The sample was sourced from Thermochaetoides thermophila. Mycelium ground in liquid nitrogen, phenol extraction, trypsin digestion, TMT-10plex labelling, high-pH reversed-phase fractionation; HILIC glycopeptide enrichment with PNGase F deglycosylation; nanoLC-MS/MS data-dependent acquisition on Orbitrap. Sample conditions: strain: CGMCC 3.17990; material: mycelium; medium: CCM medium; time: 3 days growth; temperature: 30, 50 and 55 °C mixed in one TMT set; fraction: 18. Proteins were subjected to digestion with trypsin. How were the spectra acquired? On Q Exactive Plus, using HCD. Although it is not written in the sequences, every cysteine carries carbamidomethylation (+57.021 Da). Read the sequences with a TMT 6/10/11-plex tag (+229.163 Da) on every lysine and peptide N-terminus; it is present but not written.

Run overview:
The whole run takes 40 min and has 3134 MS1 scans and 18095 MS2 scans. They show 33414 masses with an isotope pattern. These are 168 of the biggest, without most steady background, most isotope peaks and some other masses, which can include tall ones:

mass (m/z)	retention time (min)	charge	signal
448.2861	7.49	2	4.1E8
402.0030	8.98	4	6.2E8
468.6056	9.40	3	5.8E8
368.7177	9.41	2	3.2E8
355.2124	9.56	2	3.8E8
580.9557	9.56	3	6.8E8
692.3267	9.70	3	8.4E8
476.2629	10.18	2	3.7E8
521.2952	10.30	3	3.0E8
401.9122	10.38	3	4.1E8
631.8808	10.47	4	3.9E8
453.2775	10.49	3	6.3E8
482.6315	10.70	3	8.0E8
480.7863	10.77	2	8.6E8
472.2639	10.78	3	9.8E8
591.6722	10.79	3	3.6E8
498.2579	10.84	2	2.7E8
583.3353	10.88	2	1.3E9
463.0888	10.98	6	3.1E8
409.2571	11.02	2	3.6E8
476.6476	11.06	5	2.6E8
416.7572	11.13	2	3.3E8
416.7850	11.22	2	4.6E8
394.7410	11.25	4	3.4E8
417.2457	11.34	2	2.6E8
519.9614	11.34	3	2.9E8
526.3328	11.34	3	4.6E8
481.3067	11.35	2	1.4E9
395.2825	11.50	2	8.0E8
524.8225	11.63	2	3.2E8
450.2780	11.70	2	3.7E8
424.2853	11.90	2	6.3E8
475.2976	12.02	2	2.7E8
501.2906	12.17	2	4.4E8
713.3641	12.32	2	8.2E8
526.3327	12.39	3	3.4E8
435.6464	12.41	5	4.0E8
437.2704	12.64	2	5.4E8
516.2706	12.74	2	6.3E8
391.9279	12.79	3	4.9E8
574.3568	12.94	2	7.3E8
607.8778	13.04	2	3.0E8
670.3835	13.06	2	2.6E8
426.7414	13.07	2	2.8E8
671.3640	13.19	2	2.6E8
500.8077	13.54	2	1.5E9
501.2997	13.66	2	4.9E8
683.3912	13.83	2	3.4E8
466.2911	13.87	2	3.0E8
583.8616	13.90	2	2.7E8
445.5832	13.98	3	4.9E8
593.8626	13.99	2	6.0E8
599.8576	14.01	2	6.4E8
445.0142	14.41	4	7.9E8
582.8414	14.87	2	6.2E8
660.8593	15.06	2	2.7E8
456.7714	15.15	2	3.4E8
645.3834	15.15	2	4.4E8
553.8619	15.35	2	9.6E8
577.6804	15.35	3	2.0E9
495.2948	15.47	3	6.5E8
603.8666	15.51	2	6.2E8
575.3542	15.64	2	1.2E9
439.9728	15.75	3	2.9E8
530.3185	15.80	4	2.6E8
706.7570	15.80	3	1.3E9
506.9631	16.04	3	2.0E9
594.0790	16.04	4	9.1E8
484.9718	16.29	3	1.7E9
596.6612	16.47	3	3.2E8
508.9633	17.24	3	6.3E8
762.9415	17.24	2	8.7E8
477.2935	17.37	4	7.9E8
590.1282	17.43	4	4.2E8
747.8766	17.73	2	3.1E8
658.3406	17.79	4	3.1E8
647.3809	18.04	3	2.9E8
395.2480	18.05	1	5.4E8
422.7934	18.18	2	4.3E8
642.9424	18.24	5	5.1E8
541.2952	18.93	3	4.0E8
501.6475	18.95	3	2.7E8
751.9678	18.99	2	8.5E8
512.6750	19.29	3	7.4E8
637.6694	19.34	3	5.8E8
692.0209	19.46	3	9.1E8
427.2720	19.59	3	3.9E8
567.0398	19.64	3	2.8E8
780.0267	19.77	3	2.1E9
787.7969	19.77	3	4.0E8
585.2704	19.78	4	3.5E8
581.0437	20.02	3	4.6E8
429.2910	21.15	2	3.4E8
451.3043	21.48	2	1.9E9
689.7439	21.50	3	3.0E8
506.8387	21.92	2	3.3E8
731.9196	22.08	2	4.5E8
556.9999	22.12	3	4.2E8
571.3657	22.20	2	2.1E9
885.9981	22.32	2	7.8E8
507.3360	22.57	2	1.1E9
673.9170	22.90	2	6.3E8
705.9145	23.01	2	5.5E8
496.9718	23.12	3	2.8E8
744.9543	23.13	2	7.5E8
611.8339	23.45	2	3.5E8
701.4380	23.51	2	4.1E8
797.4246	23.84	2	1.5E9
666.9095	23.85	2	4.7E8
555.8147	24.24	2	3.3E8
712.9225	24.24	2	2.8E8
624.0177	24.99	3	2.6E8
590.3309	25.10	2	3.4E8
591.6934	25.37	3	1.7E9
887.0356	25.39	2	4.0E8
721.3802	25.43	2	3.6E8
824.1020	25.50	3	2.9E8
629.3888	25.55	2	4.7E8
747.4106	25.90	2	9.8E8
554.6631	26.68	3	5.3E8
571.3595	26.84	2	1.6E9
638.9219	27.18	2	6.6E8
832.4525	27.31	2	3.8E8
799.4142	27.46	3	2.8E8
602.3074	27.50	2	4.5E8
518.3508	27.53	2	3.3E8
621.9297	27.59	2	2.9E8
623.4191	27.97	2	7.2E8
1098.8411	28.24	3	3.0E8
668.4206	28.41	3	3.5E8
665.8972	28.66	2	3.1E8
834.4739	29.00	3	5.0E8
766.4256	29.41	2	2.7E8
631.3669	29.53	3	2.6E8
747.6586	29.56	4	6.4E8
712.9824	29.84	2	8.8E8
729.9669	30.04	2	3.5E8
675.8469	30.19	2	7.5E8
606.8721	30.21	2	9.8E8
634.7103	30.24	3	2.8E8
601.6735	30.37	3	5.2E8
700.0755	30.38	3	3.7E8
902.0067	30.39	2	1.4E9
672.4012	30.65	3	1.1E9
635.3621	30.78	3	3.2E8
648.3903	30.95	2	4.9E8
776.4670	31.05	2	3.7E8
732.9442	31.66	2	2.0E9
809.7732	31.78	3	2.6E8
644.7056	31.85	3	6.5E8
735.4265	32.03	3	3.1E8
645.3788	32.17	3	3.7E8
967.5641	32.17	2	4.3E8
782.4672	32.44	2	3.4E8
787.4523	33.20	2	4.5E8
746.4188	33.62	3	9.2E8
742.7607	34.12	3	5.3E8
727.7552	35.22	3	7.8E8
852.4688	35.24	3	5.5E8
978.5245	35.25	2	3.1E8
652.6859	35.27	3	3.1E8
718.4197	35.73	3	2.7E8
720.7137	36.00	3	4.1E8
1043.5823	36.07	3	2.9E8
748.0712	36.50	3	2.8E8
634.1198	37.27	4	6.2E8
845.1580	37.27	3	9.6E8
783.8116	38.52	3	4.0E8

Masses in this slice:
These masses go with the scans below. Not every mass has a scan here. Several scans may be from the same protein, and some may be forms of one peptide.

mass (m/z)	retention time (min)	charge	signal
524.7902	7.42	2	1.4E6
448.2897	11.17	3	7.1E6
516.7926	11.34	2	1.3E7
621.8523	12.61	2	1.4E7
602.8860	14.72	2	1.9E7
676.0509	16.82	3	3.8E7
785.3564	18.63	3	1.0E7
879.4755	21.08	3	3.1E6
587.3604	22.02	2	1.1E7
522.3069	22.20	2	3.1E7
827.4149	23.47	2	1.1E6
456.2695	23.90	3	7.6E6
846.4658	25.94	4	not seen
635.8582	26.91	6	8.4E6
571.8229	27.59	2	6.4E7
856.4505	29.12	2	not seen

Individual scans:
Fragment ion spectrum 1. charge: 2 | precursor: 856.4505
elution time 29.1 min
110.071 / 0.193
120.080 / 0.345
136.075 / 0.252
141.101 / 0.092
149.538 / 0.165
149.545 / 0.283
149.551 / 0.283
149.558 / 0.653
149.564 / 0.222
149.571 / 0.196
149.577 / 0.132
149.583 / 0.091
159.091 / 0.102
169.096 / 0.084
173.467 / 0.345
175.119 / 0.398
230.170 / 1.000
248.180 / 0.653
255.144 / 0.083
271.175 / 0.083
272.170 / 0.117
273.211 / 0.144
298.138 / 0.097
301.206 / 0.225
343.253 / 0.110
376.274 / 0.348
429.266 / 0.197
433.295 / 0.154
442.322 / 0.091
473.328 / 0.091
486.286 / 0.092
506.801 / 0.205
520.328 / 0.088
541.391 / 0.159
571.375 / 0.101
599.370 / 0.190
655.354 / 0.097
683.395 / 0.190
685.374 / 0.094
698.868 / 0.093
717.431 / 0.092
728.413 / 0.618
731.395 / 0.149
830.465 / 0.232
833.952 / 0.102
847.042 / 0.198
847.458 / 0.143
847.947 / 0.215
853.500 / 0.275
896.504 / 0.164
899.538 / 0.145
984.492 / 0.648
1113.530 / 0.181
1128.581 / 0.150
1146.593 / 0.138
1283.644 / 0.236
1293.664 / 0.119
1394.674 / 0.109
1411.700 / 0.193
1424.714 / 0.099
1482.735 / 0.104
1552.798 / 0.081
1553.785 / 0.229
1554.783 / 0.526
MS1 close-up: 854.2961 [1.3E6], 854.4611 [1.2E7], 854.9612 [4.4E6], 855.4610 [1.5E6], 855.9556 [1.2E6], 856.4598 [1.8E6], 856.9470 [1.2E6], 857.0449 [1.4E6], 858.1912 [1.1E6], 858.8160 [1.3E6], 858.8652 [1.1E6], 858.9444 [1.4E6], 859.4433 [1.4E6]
Leading candidate: AQGLEPAYSFMIR - near certain
From: Sulfite reductase [NADPH] subunit beta (CTHT_0039450, G0S4A2, Chaetomium thermophilum)
Interpreted peaks: 120.080 (immonium F), 136.075 (immonium Y), 175.119 (y1), 230.170 (cleaved tag), 271.175 (y2-NH3), 273.211 (a1), 298.138 (int(EPA)), 301.206 (b1), 429.266 (b2), 486.286 (b3), 571.375 (a4), 599.370 (b4), 728.413 (b5), 847.458 (parent-H2O++), 847.947 (parent-NH3++), 896.504 (b7), 984.492 (y8), 1113.530 (y9), 1128.581 (b9-H2O), 1146.593 (b9), 1283.644 (y11), 1293.664 (b10), 1394.674 (y12-NH3), 1411.700 (y12), 1424.714 (b11)

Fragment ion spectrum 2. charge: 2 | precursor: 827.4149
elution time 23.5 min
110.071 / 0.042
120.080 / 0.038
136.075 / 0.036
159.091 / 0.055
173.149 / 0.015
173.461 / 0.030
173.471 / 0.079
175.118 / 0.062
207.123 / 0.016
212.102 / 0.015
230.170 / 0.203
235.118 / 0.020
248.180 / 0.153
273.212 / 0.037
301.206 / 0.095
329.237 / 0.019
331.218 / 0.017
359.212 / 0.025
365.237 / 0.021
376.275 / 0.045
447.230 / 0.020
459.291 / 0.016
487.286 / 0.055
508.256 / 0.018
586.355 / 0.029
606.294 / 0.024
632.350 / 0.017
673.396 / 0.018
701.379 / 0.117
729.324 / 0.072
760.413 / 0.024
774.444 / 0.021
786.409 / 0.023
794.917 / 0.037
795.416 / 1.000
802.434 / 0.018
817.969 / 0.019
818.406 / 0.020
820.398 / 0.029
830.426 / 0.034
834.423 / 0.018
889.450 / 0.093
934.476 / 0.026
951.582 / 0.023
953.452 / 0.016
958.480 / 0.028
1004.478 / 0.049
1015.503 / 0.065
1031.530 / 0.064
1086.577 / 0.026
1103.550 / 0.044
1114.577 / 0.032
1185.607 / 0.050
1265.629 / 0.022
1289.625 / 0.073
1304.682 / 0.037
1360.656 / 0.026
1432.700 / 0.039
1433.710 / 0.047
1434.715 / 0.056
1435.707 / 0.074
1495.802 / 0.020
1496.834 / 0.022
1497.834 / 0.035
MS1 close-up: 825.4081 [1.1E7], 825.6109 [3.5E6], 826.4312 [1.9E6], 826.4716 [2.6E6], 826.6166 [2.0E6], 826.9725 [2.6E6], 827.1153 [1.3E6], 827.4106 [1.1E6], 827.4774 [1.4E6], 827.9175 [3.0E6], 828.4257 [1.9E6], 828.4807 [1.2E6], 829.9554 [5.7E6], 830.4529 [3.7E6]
Leading candidate: AWVDEQGVAFM(ox)R - near certain
From: L-asparaginase-like protein (CTHT_0041660, G0SAB3, Chaetomium thermophilum)
Interpreted peaks: 120.080 (immonium F), 159.091 (immonium W), 175.118 (y1), 230.170 (cleaved tag), 273.212 (a1), 301.206 (b1), 459.291 (a2), 487.286 (b2), 586.355 (b3), 632.350 (y6-CH4SO), 701.379 (b4), 760.413 (y7-CH4SO), 795.416 (parent-CH4SO++), 802.434 (a5), 818.406 (parent-H2O++), 830.426 (b5), 889.450 (y8-CH4SO), 953.452 (y8), 958.480 (b6), 1004.478 (y9-CH4SO), 1015.503 (b7), 1086.577 (a8), 1103.550 (y10-CH4SO), 1114.577 (b8), 1185.607 (b9), 1289.625 (y11-CH4SO)

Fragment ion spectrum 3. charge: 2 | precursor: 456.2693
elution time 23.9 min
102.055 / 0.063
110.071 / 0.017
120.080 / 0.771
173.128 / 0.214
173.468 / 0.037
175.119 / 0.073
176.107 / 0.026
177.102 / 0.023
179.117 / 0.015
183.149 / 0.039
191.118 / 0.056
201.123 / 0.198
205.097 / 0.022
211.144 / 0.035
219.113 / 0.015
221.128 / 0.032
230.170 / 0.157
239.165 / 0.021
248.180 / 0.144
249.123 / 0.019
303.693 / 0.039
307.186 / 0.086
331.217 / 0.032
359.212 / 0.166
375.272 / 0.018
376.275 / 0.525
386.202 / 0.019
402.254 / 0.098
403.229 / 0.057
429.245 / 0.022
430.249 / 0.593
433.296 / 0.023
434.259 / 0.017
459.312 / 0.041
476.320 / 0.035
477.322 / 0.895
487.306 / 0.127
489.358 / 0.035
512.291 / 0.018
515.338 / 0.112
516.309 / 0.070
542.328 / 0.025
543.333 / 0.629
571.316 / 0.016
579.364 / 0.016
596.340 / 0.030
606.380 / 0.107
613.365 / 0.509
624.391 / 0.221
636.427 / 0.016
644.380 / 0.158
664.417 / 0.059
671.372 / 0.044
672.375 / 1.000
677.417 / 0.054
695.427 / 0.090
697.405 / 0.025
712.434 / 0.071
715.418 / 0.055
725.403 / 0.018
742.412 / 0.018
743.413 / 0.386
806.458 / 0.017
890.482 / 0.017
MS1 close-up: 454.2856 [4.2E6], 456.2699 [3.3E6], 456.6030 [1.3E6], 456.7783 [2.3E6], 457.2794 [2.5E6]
Leading candidate: none found
Several fragments fit a peptide of similar m/z: EALEAFTK (3+), giving 376.275 (y1), 430.249 (b2), 477.322 (y2), 543.333 (b3), 624.391 (y3), 672.375 (b4), 695.427 (y4), 743.413 (b5), 890.482 (b6)

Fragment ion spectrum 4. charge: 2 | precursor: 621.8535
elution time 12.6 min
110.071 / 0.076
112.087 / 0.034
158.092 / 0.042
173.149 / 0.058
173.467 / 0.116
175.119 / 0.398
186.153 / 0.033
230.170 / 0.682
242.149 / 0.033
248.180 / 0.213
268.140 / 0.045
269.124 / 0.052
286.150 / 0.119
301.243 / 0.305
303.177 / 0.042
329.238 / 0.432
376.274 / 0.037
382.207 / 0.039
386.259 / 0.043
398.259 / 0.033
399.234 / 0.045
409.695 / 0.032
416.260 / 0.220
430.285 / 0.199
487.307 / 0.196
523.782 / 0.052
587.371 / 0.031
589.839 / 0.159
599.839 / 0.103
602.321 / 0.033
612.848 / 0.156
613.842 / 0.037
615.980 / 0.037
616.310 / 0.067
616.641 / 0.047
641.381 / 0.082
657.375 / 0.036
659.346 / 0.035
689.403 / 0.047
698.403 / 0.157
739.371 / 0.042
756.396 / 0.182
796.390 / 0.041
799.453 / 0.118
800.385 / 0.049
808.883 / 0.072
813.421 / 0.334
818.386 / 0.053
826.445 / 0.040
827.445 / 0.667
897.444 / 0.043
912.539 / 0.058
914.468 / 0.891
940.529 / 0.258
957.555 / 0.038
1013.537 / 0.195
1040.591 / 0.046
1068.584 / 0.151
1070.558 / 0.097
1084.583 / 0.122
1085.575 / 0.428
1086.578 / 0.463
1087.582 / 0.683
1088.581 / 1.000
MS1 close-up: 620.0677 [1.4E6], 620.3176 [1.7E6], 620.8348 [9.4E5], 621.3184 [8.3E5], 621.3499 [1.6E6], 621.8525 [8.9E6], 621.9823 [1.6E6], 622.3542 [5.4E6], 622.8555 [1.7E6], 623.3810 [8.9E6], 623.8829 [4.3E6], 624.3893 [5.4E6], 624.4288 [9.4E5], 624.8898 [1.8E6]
Leading candidate: VTGPGGELQR - near certain
From: L-asparaginase-like protein (CTHT_0041660, G0SAB3, Chaetomium thermophilum)
Interpreted peaks: 112.087 (immonium R-NH3), 158.092 (y1-NH3), 175.119 (y1), 230.170 (cleaved tag), 242.149 (int(LQ)), 269.124 (int(GPGG)), 286.150 (y2-NH3), 301.243 (a1), 303.177 (y2), 329.238 (b1), 399.234 (y3-NH3), 416.260 (y3), 430.285 (b2), 487.307 (b3), 602.321 (y5), 612.848 (parent-H2O++), 641.381 (b5), 659.346 (y6), 698.403 (b6), 739.371 (y7-NH3), 756.396 (y7), 796.390 (y8-NH3), 799.453 (a7), 813.421 (y8), 827.445 (b7), 897.444 (y9-NH3), 912.539 (a8), 914.468 (y9), 940.529 (b8), 1040.591 (a9), 1068.584 (b9)

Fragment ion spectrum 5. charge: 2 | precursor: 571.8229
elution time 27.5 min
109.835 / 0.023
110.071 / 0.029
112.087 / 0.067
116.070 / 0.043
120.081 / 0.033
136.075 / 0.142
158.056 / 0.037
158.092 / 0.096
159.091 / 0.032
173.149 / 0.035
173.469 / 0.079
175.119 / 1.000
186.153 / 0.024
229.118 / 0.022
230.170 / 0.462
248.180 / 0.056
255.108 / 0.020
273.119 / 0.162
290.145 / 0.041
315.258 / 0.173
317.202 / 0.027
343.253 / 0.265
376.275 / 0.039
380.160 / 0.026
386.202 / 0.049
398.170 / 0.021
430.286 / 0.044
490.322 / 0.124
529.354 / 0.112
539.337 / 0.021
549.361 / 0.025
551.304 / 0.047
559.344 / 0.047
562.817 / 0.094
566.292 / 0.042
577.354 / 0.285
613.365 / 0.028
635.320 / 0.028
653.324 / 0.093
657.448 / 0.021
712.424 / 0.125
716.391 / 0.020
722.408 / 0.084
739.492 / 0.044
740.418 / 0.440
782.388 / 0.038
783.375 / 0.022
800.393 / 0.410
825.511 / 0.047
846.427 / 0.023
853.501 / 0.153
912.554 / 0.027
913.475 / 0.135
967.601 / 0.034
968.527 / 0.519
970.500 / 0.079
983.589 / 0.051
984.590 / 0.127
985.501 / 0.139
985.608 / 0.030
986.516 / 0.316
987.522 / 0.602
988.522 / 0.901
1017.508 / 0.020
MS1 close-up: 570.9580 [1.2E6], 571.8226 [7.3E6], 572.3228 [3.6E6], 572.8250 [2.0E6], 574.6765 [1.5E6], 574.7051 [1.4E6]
Leading candidate: IFSYIDR - near certain
From: Amino acid permease/ SLC12A domain-containing protein (CTHT_0001790, G0RZ58, Chaetomium thermophilum)
Interpreted peaks: 112.087 (immonium R-NH3), 120.081 (immonium F), 136.075 (immonium Y), 158.092 (y1-NH3), 175.119 (y1), 229.118 (int(ID)), 230.170 (cleaved tag), 273.119 (y2-NH3), 290.145 (y2), 315.258 (a1), 343.253 (b1), 380.160 (int(FSY-H2O)), 386.202 (y3-NH3), 398.170 (int(FSY)), 490.322 (b2), 549.361 (a3), 559.344 (b3-H2O), 562.817 (parent-H2O++), 566.292 (y4), 577.354 (b3), 635.320 (y5-H2O), 653.324 (y5), 712.424 (a4), 722.408 (b4-H2O), 740.418 (b4), 782.388 (y6-H2O), 800.393 (y6), 825.511 (a5), 853.501 (b5), 968.527 (b6)
Probable co-eluting peptide: SLVPLLDR (2+), giving 430.286 (b2), 529.354 (b3), 613.365 (y5), 739.492 (b5), 967.601 (b7)

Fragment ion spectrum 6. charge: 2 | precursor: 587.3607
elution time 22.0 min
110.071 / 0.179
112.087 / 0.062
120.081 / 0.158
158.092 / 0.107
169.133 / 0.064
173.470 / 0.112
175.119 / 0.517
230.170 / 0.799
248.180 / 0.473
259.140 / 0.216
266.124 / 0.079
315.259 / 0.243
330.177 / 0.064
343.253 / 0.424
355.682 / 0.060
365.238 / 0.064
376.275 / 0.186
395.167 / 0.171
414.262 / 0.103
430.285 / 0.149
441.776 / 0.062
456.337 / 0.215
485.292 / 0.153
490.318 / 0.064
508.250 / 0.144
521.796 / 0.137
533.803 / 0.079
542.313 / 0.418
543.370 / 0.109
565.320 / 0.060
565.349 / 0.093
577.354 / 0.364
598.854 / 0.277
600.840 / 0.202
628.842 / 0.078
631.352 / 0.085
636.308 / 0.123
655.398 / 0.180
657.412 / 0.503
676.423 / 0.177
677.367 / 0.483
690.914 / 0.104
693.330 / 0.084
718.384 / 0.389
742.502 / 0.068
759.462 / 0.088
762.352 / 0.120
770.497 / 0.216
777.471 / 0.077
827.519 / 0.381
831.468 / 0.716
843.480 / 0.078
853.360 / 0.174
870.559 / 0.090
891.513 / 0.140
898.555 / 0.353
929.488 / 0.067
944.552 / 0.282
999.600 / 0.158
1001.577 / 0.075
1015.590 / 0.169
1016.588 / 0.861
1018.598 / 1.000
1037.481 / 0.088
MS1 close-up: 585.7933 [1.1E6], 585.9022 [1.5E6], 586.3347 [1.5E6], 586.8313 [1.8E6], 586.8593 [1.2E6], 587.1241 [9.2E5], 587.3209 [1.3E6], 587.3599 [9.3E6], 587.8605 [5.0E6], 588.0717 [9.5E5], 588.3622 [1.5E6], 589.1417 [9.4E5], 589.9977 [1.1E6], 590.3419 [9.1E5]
Leading candidate: LLSNLGATR - near certain
From: Sulfite reductase [NADPH] subunit beta (CTHT_0039450, G0S4A2, Chaetomium thermophilum)
Interpreted peaks: 112.087 (immonium R-NH3), 158.092 (y1-NH3), 175.119 (y1), 230.170 (cleaved tag), 259.140 (y2-NH3), 315.259 (a1), 330.177 (y3-NH3), 343.253 (b1), 456.337 (b2), 543.370 (b3), 631.352 (y6), 657.412 (b4), 718.384 (y7), 742.502 (a5), 770.497 (b5), 827.519 (b6), 831.468 (y8), 870.559 (a7), 898.555 (b7), 999.600 (b8)

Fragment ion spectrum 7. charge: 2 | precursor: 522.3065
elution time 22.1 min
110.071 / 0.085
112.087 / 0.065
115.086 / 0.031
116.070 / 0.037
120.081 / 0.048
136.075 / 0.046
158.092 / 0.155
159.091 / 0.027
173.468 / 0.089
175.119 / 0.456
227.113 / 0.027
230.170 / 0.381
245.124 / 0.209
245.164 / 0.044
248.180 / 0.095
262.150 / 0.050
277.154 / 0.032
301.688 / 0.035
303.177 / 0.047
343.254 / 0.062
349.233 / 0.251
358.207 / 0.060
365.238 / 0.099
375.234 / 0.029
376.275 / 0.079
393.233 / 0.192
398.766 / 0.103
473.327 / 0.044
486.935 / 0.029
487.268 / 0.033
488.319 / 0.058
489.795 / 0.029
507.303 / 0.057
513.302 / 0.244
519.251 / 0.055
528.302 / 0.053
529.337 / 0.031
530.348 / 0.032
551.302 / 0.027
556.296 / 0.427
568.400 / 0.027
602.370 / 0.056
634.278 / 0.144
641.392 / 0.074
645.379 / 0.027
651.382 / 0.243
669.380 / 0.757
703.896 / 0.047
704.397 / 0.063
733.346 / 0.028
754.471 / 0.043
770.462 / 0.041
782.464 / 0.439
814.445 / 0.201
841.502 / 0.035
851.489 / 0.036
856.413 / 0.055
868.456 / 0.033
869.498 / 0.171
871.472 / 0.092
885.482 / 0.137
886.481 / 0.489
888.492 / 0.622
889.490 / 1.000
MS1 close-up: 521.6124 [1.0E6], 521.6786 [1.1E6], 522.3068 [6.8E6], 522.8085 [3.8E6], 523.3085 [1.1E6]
Leading candidate: DPNILSR - toss-up
From: RNA helicase (CTHT_0023700, G0S512, Chaetomium thermophilum), if the peptide is right
Interpreted peaks: 112.087 (immonium R-NH3), 158.092 (y1-NH3), 175.119 (y1), 230.170 (cleaved tag), 245.124 (y2-NH3), 262.150 (y2), 301.688 (y5++), 358.207 (y3-NH3), 375.234 (y3), 488.319 (y4), 513.302 (parent-H2O++), 528.302 (a3), 556.296 (b3), 602.370 (y5), 669.380 (b4), 754.471 (a5), 782.464 (b5), 841.502 (a6), 851.489 (b6-H2O), 869.498 (b6)

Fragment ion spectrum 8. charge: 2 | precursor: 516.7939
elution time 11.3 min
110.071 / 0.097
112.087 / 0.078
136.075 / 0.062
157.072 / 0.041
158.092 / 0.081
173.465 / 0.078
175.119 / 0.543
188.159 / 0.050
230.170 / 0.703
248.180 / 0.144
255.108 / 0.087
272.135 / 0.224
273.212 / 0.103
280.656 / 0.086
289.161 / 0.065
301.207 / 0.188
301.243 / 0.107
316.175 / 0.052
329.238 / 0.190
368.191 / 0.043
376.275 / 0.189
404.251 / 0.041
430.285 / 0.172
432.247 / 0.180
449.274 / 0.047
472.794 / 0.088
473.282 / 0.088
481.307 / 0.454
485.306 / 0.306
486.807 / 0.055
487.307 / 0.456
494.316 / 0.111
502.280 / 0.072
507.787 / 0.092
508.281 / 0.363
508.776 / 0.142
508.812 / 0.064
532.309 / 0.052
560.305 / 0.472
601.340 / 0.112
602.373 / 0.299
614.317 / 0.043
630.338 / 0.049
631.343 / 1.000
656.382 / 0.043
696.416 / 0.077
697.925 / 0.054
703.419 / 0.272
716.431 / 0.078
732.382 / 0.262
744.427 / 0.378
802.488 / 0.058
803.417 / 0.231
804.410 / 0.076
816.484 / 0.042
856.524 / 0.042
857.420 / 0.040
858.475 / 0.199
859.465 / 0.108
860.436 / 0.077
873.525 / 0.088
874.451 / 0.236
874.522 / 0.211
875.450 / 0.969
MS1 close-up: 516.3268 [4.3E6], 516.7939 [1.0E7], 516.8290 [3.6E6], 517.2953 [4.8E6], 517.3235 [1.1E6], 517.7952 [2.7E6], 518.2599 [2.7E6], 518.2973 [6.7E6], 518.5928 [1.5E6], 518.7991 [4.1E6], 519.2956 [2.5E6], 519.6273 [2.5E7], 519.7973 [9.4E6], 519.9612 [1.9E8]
Leading candidate: AMQAINR - near certain
From: Sulfite reductase [NADPH] subunit beta (CTHT_0039450, G0S4A2, Chaetomium thermophilum)
Interpreted peaks: 112.087 (immonium R-NH3), 158.092 (y1-NH3), 175.119 (y1), 230.170 (cleaved tag), 272.135 (y2-NH3), 273.212 (a1), 289.161 (y2), 301.207 (b1), 404.251 (a2), 432.247 (b2), 473.282 (y4), 507.787 (parent-H2O++), 508.281 (parent-NH3++), 532.309 (a3), 560.305 (b3), 601.340 (y5), 614.317 (b4-NH3), 631.343 (b4), 716.431 (a5), 732.382 (y6), 744.427 (b5), 858.475 (b6)

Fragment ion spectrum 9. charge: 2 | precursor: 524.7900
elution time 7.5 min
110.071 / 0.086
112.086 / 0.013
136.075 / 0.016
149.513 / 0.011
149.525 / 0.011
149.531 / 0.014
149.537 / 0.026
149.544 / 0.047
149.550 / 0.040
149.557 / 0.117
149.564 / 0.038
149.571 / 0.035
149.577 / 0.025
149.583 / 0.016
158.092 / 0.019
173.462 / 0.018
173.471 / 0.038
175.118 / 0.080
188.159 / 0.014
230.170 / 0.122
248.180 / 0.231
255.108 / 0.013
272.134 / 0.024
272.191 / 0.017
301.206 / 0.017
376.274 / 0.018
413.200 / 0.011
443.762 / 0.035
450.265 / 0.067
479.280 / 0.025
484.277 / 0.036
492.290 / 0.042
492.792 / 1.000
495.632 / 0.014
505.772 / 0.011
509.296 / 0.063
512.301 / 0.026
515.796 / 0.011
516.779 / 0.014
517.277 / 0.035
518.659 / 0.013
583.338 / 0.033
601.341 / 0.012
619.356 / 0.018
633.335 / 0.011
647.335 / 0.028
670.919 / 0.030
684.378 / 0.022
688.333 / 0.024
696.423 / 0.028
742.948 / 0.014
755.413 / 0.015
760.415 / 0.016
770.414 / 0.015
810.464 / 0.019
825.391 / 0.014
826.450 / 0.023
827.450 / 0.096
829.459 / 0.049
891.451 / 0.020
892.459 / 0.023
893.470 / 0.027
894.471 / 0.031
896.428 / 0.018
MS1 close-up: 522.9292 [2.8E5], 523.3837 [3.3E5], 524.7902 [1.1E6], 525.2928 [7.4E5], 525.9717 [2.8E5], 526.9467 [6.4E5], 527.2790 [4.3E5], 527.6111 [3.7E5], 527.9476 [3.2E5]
Compared with scan 8, this peptide measures about 15.99 Da heavier. Shared peaks include scan 8's b1, y1 and y5. Moved by the same mass: that scan's b4 to 647.335, b5 to 760.415.
Leading candidate: AM(ox)QAINR - very likely
From: Sulfite reductase [NADPH] subunit beta (CTHT_0039450, G0S4A2, Chaetomium thermophilum)
Interpreted peaks: 112.086 (immonium R-NH3), 158.092 (y1-NH3), 175.118 (y1), 230.170 (cleaved tag), 272.134 (y2-NH3), 301.206 (b1), 492.792 (parent-CH4SO++), 512.301 (b3-CH4SO), 583.338 (b4-CH4SO), 601.341 (y5), 647.335 (b4), 684.378 (y6-CH4SO), 696.423 (b5-CH4SO), 760.415 (b5), 810.464 (b6-CH4SO)

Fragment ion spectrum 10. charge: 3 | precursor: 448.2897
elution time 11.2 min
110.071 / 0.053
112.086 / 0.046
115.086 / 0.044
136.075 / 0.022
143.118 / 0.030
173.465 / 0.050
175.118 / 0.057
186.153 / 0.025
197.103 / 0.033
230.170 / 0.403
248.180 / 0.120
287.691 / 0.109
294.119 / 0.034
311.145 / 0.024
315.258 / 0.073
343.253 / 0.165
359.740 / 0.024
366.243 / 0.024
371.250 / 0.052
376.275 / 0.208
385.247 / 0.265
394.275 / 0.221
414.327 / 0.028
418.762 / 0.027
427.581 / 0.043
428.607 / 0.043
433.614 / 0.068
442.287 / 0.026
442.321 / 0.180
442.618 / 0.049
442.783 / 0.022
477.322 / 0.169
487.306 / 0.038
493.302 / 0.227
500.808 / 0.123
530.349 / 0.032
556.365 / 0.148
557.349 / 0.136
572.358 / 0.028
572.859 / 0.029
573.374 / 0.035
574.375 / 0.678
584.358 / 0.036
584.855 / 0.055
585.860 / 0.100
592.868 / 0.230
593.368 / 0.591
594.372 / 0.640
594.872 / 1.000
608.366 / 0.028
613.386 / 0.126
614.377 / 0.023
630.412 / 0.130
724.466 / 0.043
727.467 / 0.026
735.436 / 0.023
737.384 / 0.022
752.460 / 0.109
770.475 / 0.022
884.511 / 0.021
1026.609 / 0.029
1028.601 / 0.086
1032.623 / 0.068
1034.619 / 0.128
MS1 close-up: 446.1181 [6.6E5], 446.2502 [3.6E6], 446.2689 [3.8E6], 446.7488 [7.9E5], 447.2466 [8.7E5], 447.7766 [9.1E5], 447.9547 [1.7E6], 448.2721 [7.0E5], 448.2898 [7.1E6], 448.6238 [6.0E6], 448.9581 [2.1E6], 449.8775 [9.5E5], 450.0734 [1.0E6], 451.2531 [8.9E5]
Leading candidate: LVNGRPTK - near certain
From: Translocon-associated protein subunit alpha (CTHT_0065860, G0SGC8, Chaetomium thermophilum)
Interpreted peaks: 112.086 (immonium R-NH3), 230.170 (cleaved tag), 287.691 (y3++), 315.258 (a1), 343.253 (b1), 376.275 (y1), 385.247 (b5++), 414.327 (a2), 442.287 (parent-H2O+++), 442.321 (b2), 442.618 (parent-NH3+++), 477.322 (y2), 500.808 (y7++), 556.365 (b3), 557.349 (y3-NH3), 574.375 (y3), 613.386 (b4), 752.460 (b5-NH3), 770.475 (y5-NH3), 884.511 (y6-NH3)

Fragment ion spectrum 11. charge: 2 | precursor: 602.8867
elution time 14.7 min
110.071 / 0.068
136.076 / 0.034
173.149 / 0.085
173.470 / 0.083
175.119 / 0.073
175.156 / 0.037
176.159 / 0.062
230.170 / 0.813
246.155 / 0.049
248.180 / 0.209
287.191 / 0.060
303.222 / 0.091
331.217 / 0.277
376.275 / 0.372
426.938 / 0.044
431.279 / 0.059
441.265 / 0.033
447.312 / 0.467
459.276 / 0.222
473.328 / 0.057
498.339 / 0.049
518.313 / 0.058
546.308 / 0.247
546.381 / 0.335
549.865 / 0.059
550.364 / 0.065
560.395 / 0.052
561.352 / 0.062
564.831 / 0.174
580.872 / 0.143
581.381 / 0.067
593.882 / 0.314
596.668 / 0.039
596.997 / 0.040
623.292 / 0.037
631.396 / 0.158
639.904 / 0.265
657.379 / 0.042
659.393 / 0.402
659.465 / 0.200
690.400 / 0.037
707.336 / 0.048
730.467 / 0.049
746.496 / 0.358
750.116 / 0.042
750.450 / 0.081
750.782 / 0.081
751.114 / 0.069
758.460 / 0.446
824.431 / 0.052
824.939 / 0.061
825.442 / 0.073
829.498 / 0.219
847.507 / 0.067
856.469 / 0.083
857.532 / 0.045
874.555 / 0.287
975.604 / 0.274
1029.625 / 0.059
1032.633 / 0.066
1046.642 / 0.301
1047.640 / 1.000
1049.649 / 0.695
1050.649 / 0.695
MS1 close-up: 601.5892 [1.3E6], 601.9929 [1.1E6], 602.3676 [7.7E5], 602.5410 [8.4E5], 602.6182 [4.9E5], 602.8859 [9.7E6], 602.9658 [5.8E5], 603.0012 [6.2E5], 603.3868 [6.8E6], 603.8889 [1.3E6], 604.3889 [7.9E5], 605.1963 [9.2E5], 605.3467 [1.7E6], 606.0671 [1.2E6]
Leading candidate: TQSLVAK - near certain
From: Sulfite reductase [NADPH] subunit beta (CTHT_0039450, G0S4A2, Chaetomium thermophilum)
Interpreted peaks: 230.170 (cleaved tag), 303.222 (a1), 331.217 (b1), 376.275 (y1), 431.279 (a2), 441.265 (b2-H2O), 447.312 (y2), 459.276 (b2), 518.313 (a3), 546.308 (b3), 546.381 (y3), 593.882 (parent-H2O++), 631.396 (a4), 659.393 (b4), 659.465 (y4), 730.467 (a5), 746.496 (y5), 758.460 (b5), 829.498 (b6), 857.532 (y6-NH3), 874.555 (y6)

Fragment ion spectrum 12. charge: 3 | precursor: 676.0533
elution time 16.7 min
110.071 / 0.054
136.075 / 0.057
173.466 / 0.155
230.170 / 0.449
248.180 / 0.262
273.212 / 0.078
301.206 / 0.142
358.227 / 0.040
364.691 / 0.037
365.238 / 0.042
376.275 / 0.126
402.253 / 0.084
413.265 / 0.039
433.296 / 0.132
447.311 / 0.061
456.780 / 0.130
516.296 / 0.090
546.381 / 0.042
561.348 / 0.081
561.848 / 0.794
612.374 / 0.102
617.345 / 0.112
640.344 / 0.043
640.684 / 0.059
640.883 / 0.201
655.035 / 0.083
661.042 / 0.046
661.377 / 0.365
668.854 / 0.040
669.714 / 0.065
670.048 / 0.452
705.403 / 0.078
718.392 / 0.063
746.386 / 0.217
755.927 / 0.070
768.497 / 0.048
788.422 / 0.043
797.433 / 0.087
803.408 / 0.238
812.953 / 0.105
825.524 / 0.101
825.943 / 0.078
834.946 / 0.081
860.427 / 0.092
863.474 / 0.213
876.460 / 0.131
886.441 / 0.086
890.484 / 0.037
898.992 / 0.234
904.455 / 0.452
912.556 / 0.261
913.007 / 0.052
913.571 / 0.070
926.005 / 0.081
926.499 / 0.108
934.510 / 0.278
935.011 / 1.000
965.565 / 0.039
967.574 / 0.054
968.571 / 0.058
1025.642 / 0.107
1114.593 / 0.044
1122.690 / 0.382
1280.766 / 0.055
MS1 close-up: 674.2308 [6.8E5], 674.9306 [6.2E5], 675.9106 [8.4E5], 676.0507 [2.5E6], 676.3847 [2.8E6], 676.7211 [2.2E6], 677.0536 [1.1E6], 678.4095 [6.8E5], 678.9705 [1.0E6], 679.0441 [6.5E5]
Leading candidate: no peptide assigned

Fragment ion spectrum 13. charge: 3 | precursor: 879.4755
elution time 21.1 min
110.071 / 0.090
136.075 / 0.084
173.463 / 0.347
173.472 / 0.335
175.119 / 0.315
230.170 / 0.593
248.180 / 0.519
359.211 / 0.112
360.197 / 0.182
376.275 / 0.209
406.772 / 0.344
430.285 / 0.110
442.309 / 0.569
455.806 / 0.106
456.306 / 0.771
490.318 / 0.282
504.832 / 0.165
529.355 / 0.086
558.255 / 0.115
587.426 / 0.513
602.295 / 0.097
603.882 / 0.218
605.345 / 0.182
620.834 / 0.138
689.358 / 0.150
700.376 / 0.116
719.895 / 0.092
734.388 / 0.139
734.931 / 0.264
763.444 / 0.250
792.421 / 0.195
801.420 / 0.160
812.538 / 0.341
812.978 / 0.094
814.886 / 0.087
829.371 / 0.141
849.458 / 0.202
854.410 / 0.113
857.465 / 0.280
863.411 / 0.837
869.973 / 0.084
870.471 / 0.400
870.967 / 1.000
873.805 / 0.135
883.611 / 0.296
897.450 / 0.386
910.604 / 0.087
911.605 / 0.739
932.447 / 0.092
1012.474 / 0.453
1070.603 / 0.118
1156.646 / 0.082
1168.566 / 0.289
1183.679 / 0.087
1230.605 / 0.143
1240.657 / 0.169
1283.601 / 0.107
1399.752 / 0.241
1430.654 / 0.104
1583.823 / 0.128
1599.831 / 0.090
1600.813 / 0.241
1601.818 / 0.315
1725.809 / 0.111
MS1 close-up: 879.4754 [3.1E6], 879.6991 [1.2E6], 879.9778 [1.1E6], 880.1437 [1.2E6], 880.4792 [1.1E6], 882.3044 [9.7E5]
Leading candidate: KPQVPPTFDGVDYEDNK - near certain
From: Uncharacterized protein (CTHT_0060200, G0SEZ1, Chaetomium thermophilum)
Interpreted peaks: 136.075 (immonium Y), 230.170 (cleaved tag), 376.275 (y1), 406.772 (b3++), 456.306 (b4++), 490.318 (y2), 504.832 (b5++), 558.255 (int(PPTFD)), 587.426 (b1), 603.882 (b7++), 605.345 (y3), 734.388 (y4), 734.931 (b9++), 763.444 (b10++), 812.538 (b3), 812.978 (b11++), 814.886 (y12++), 854.410 (y13-H2O++), 863.411 (y13++), 873.805 (parent-NH3+++), 883.611 (a4), 897.450 (y5), 911.605 (b4), 1012.474 (y6), 1168.566 (y8), 1283.601 (y9), 1430.654 (y10), 1725.809 (y13)

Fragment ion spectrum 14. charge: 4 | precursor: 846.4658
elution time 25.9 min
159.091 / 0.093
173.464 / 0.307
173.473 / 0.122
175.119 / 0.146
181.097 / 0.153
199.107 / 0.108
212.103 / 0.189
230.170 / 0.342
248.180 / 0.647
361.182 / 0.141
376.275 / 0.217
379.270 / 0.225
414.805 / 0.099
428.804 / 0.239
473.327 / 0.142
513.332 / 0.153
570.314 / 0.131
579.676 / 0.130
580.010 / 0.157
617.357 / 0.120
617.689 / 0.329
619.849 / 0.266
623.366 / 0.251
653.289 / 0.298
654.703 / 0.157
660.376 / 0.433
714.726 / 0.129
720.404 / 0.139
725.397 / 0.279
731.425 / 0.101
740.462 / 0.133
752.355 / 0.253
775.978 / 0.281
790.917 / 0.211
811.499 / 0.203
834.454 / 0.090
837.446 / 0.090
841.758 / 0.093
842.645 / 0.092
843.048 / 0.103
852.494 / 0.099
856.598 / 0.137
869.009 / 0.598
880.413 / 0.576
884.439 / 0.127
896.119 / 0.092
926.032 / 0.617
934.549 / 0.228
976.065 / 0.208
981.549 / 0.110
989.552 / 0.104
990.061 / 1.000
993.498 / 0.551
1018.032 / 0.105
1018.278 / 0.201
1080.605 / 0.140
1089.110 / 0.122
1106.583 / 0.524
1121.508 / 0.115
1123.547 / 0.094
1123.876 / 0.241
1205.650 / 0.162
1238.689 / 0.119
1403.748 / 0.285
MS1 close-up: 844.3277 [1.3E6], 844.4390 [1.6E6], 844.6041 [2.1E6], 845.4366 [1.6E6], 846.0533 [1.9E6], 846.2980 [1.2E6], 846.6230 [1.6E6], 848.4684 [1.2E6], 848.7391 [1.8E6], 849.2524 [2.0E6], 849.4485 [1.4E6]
Leading candidate: none found

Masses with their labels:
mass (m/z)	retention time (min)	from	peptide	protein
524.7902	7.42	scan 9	AM(ox)QAINR	Sulfite reductase [NADPH] subunit beta (G0S4A2)
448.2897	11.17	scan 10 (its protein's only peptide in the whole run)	LVNGRPTK	Translocon-associated protein subunit alpha (G0SGC8) (rests on one peptide)
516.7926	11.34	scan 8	AMQAINR	Sulfite reductase [NADPH] subunit beta (G0S4A2)
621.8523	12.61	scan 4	VTGPGGELQR	L-asparaginase-like protein (G0SAB3)
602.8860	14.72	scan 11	TQSLVAK	Sulfite reductase [NADPH] subunit beta (G0S4A2)
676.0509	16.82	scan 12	unlabelled	-
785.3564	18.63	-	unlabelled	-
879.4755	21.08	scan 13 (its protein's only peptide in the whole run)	KPQVPPTFDGVDYEDNK	Uncharacterized protein (G0SEZ1) (rests on one peptide)
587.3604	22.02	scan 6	LLSNLGATR	Sulfite reductase [NADPH] subunit beta (G0S4A2)
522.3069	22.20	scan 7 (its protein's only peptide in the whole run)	DPNILSR (uncertain)	RNA helicase (G0S512), if the peptide is right (rests on one peptide)
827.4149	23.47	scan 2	AWVDEQGVAFM(ox)R	L-asparaginase-like protein (G0SAB3)
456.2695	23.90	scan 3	unlabelled	-
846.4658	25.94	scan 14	unlabelled	-
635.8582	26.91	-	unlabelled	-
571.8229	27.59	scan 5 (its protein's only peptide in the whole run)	IFSYIDR	Amino acid permease/ SLC12A domain-containing protein (G0RZ58) (rests on one peptide)
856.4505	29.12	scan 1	AQGLEPAYSFMIR	Sulfite reductase [NADPH] subunit beta (G0S4A2)

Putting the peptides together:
- Scans 1, 6, 8, 9 and 11: 4 peptides of Sulfite reductase [NADPH] subunit beta (CTHT_0039450, G0S4A2, Chaetomium thermophilum). These scans cover residues 51-57, 908-916, 1016-1028 and 1077-1083 of its 1532 residues.
- Scans 2 and 4: 2 peptides of L-asparaginase-like protein (CTHT_0041660, G0SAB3, Chaetomium thermophilum). These scans cover residues 378-387 and 437-448 of its 477 residues.